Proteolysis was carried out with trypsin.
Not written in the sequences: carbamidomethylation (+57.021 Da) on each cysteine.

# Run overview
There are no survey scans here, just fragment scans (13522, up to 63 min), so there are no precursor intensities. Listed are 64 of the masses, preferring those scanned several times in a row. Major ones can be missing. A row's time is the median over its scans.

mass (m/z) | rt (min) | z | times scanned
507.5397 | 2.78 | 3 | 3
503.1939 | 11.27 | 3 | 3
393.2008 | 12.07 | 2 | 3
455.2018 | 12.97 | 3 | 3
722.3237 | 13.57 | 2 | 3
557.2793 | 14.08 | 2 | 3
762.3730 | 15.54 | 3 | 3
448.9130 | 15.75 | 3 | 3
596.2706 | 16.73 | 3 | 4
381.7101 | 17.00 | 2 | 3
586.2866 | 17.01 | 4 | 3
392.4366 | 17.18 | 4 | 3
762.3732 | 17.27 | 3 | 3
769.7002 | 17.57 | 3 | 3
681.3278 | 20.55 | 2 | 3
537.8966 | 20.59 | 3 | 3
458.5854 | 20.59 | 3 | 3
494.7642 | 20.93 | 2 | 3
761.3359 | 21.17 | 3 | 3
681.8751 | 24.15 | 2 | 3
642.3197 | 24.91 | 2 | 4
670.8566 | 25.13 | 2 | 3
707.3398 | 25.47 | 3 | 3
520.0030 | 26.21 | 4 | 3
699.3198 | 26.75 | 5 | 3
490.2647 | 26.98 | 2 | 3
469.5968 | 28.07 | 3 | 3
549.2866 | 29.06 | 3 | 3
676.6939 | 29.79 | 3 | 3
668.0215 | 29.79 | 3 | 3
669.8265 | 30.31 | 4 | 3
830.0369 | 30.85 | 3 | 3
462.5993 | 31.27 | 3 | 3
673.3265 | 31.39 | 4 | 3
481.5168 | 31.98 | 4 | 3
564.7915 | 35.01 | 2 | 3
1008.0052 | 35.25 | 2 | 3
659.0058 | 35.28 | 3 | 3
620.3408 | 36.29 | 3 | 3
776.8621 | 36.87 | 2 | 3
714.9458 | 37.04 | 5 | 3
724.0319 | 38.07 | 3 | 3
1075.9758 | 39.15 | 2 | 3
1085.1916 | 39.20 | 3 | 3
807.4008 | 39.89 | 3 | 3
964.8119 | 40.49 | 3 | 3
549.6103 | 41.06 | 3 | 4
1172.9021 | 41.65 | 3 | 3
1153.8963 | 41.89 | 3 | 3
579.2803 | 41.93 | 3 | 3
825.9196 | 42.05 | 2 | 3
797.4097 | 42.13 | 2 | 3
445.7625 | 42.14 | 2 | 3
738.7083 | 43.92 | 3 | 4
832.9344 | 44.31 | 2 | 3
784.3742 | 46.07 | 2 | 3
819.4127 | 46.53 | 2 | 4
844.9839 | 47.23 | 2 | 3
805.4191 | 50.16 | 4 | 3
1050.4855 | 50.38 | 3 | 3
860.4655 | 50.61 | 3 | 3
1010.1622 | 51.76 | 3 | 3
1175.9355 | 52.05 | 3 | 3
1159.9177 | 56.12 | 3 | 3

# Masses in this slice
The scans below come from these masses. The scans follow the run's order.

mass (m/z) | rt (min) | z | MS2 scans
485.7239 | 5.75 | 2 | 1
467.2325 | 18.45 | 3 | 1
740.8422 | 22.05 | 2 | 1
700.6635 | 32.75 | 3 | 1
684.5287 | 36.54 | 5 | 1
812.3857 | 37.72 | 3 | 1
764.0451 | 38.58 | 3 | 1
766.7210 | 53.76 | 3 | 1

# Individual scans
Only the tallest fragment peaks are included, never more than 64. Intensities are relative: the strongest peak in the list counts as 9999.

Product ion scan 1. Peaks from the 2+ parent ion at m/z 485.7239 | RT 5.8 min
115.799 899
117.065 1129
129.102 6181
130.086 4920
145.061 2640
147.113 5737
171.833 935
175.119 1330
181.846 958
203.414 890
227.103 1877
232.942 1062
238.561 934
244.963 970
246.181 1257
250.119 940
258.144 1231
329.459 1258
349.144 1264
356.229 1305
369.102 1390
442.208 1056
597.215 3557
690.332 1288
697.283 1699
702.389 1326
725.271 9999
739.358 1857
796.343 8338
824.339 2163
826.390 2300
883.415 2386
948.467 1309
Explained peaks: y1 (147.113); y2 (246.181); y6 (739.358); y7 (826.390); y8 (883.415); y8^2 (442.208); b2 (145.061); b4 (369.102); b6 (597.215); b7 (725.271); b8 (824.339); y1-H2O (129.102); y1-NH3 (130.086); y3-H2O (356.229); a2 (117.065); a8 (796.343)
Proposed sequence: SGSDEVQVK with a sodium ion in place of a proton (+21.982 Da) (unlocalised)
Match confidence: high

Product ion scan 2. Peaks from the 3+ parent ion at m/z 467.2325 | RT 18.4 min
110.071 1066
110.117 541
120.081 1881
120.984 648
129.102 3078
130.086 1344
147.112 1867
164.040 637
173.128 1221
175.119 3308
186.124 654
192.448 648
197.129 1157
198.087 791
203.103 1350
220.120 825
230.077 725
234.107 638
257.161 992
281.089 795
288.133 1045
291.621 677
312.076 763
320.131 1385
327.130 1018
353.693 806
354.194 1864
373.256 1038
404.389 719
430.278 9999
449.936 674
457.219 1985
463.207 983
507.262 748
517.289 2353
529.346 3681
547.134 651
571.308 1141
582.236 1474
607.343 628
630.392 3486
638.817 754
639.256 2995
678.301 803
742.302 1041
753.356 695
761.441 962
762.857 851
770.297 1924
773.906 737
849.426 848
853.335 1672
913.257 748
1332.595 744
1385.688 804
Explained peaks: y1 (175.119); y3 (373.256); y4 (430.278); y5 (529.346); y6 (630.392); y7 (761.441); b3^2 (234.107); b4 (582.236); b4^2 (291.621); b5 (639.256); b5^2 (320.131); b6 (770.297); y2-NH3 (257.161); b7-H2O (853.335); a6 (742.302)
Proposed sequence: RYM[+15.9949]DGMTVGVVR
Match confidence: very high

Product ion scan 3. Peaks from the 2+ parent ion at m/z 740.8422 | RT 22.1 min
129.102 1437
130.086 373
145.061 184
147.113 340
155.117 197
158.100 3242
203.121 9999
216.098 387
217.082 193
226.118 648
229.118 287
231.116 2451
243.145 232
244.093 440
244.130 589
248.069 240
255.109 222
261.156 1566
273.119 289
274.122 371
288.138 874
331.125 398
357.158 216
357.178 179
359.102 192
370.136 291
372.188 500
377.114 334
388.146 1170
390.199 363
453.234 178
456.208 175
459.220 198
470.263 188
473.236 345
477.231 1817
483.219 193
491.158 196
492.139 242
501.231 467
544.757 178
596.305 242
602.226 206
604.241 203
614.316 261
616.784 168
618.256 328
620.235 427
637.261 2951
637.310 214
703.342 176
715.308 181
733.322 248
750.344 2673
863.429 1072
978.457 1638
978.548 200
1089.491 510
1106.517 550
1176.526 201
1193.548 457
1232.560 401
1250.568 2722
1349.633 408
Explained peaks: y1 (147.113); y2 (261.156); y3 (390.199); y4 (477.231); y5 (637.261); y6 (750.344); y7 (863.429); y8 (978.457); y9 (1106.517); y10 (1193.548); y11 (1250.568); y12 (1349.633); b2 (231.116); b3 (288.138); b6 (618.256); y1-H2O (129.102); y1-NH3 (130.086); y2-H2O (243.145); y2-NH3 (244.130); y3-H2O (372.188); y4-H2O (459.220); y5-NH3 (620.235); y6-NH3 (733.322); y9-NH3 (1089.491); y9-H2O^2 (544.757); y10-NH3 (1176.526); y11-H2O (1232.560); y11-H2O^2 (616.784); b4-H2O (357.158); a2 (203.121); internal-GS (145.061); internal-SQ (216.098); internal-SE (217.082); internal-DI (229.118); internal-QD (244.093); internal-CS (248.069); internal-GSQ-H2O (255.109); internal-GSQ (273.119); internal-LC (274.122); internal-SQD (331.125); internal-QDI (357.178); internal-CSE-H2O (359.102); internal-CSE (377.114); internal-GSQD (388.146); internal-QDIL (470.263); internal-CSEN (491.158)
Proposed sequence: MVGSQDILCSENK
Match confidence: very high

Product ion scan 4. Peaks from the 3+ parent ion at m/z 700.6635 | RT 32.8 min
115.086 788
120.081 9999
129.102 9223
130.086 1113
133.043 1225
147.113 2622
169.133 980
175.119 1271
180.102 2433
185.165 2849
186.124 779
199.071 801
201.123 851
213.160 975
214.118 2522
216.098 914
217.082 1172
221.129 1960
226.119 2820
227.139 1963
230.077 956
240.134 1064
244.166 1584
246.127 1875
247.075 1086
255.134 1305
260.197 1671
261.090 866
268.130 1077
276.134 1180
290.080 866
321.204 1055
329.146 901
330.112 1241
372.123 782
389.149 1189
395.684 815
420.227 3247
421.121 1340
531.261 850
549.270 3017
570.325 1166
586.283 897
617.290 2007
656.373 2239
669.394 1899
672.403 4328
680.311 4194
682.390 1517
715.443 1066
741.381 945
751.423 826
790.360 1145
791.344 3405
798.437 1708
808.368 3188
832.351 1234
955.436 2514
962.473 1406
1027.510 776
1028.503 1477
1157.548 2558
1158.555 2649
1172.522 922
Explained peaks: y1 (147.113); y2 (260.197); y3 (420.227); y4 (549.270); y5 (680.311); y6 (808.368); y7 (955.436); b2 (213.160); b5 (570.325); b6 (669.394); b7 (798.437); y1-H2O (129.102); y1-NH3 (130.086); y4-H2O (531.261); y6-H2O (790.360); y6-NH3 (791.344); y6-H2O^2 (395.684); a2 (185.165); internal-DNV (329.146); internal-QME (389.149); internal-MEC (421.121); F immonium (120.081); C(cam) immonium (133.043)
Proposed sequence: VLKDNVEMDTFQMECLK
Match confidence: very high

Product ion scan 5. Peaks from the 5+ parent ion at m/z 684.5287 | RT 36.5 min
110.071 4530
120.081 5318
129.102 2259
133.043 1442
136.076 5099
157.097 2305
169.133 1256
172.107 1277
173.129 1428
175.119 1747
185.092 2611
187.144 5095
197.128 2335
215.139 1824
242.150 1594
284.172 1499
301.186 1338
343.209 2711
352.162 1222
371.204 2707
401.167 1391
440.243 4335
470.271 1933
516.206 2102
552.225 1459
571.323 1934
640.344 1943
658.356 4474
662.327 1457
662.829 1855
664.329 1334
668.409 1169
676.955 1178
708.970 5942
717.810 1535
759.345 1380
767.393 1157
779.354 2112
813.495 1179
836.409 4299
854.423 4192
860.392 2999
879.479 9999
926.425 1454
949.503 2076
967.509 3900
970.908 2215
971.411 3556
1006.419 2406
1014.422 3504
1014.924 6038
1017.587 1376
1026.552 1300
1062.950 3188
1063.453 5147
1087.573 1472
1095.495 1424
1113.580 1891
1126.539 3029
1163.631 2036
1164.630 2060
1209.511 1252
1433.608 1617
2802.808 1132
Explained peaks: y2 (284.172); y3 (371.204); y4 (470.271); y6 (759.345); y7 (860.392); y10 (1209.511); y12 (1433.608); y16^2 (970.908); y17^2 (1014.422); y18^2 (1062.950); y18^3 (708.970); b7 (767.393); b8 (854.423); b9 (967.509); y1-H2O (129.102); b8-H2O (836.409); b9-H2O (949.503); b11-H2O (1163.631); internal-PSSE (401.167); H immonium (110.071); C(cam) immonium (133.043); Y immonium (136.076); y16^2+i (971.411); y17^2+i (1014.924); y18^2+i (1063.453); b11-H2O+i (1164.630)
Proposed sequence: KSTYSLSSILTLPSSEYQSHDAYTCEVSHK
Match confidence: high

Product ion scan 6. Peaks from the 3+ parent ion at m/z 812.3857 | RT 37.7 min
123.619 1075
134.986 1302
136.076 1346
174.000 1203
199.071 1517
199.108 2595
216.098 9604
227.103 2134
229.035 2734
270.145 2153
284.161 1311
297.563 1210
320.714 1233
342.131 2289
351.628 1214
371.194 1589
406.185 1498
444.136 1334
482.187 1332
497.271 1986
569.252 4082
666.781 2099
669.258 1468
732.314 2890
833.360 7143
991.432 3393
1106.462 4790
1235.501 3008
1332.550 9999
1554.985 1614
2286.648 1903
Explained peaks: y3 (406.185); y4 (569.252); y5 (732.314); y6 (833.360); y8 (991.432); y9 (1106.462); y10 (1235.501); y11 (1332.550); y11^2 (666.781); b2 (216.098); b2-NH3 (199.071); b5-H2O (497.271); internal-TP (199.108); internal-PE (227.103); internal-PED (342.131); Y immonium (136.076)
Proposed sequence: SQVSLSLSSLTPEDSATYYCAR
Match confidence: high

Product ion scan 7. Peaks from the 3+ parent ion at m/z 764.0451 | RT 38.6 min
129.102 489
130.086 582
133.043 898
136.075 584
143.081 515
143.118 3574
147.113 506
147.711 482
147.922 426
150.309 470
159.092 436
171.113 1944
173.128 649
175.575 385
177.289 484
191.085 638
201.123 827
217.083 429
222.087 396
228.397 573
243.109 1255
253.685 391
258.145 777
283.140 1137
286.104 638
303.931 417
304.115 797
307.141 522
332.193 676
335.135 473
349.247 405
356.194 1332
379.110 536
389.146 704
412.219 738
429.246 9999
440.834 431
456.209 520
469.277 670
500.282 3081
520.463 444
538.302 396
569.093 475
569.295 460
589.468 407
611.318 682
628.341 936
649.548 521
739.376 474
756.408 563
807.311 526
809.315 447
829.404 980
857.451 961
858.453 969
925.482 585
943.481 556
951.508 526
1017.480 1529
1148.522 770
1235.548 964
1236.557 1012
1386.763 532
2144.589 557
Explained peaks: y1 (147.113); y3 (332.193); y4 (429.246); y5 (500.282); y6 (628.341); y7 (756.408); y8 (857.451); y9 (1017.480); y10 (1148.522); y11 (1235.548); b2 (171.113); b8 (829.404); y1-H2O (129.102); y1-NH3 (130.086); y2-NH3 (258.145); y4-NH3 (412.219); y6-NH3 (611.318); y7-NH3 (739.376); b5-H2O (456.209); b6-H2O (569.295); a2 (143.118); internal-VT-CO (173.128); internal-VT (201.123); internal-TD (217.083); internal-NQ (243.109); internal-PGQ (283.140); internal-TDS-H2O (286.104); internal-TDS (304.115); internal-INQ (356.194); internal-SMC (379.110); internal-INQL (469.277); C(cam) immonium (133.043); y8+i (858.453); y11+i (1236.557)
Proposed sequence: AVTDSINQLISMCTQQAPGQK
Match confidence: very high

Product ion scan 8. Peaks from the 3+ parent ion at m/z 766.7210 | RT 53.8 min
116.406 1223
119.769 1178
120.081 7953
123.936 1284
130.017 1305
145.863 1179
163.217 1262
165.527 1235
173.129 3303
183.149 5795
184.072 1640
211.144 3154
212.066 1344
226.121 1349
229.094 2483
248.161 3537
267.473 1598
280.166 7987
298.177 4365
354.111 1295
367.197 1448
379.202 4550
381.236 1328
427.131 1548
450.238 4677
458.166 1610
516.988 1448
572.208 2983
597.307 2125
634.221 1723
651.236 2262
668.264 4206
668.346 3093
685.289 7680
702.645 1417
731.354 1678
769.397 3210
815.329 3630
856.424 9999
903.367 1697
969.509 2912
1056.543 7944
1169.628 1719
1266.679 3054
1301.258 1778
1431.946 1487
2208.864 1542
Explained peaks: y2 (248.161); y3 (379.202); y4 (450.238); y5 (597.307); y6 (668.346); y7 (769.397); y8 (856.424); y9 (969.509); y10 (1056.543); y11 (1169.628); y12 (1266.679); b2 (229.094); b4 (458.166); b5 (572.208); b6 (685.289); b2-NH3 (212.066); b6-NH3 (668.264); b7-NH3 (815.329); internal-PL-CO (183.149); internal-PL (211.144); internal-LSP-H2O (280.166); internal-LSP (298.177); F immonium (120.081)
Proposed sequence: NNNDNIFLSPLSISTAFAMTK
Match confidence: very high

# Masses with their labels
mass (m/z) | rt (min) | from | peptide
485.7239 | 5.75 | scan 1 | SGSDEVQVK + a sodium ion in place of a proton (+21.982 Da) (site open)
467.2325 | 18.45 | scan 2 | RYM[+15.9949]DGMTVGVVR
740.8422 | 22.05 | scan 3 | MVGSQDILCSENK
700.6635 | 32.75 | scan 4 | VLKDNVEMDTFQMECLK
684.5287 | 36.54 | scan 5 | KSTYSLSSILTLPSSEYQSHDAYTCEVSHK
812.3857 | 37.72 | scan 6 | SQVSLSLSSLTPEDSATYYCAR
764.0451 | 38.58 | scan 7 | AVTDSINQLISMCTQQAPGQK
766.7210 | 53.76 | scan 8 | NNNDNIFLSPLSISTAFAMTK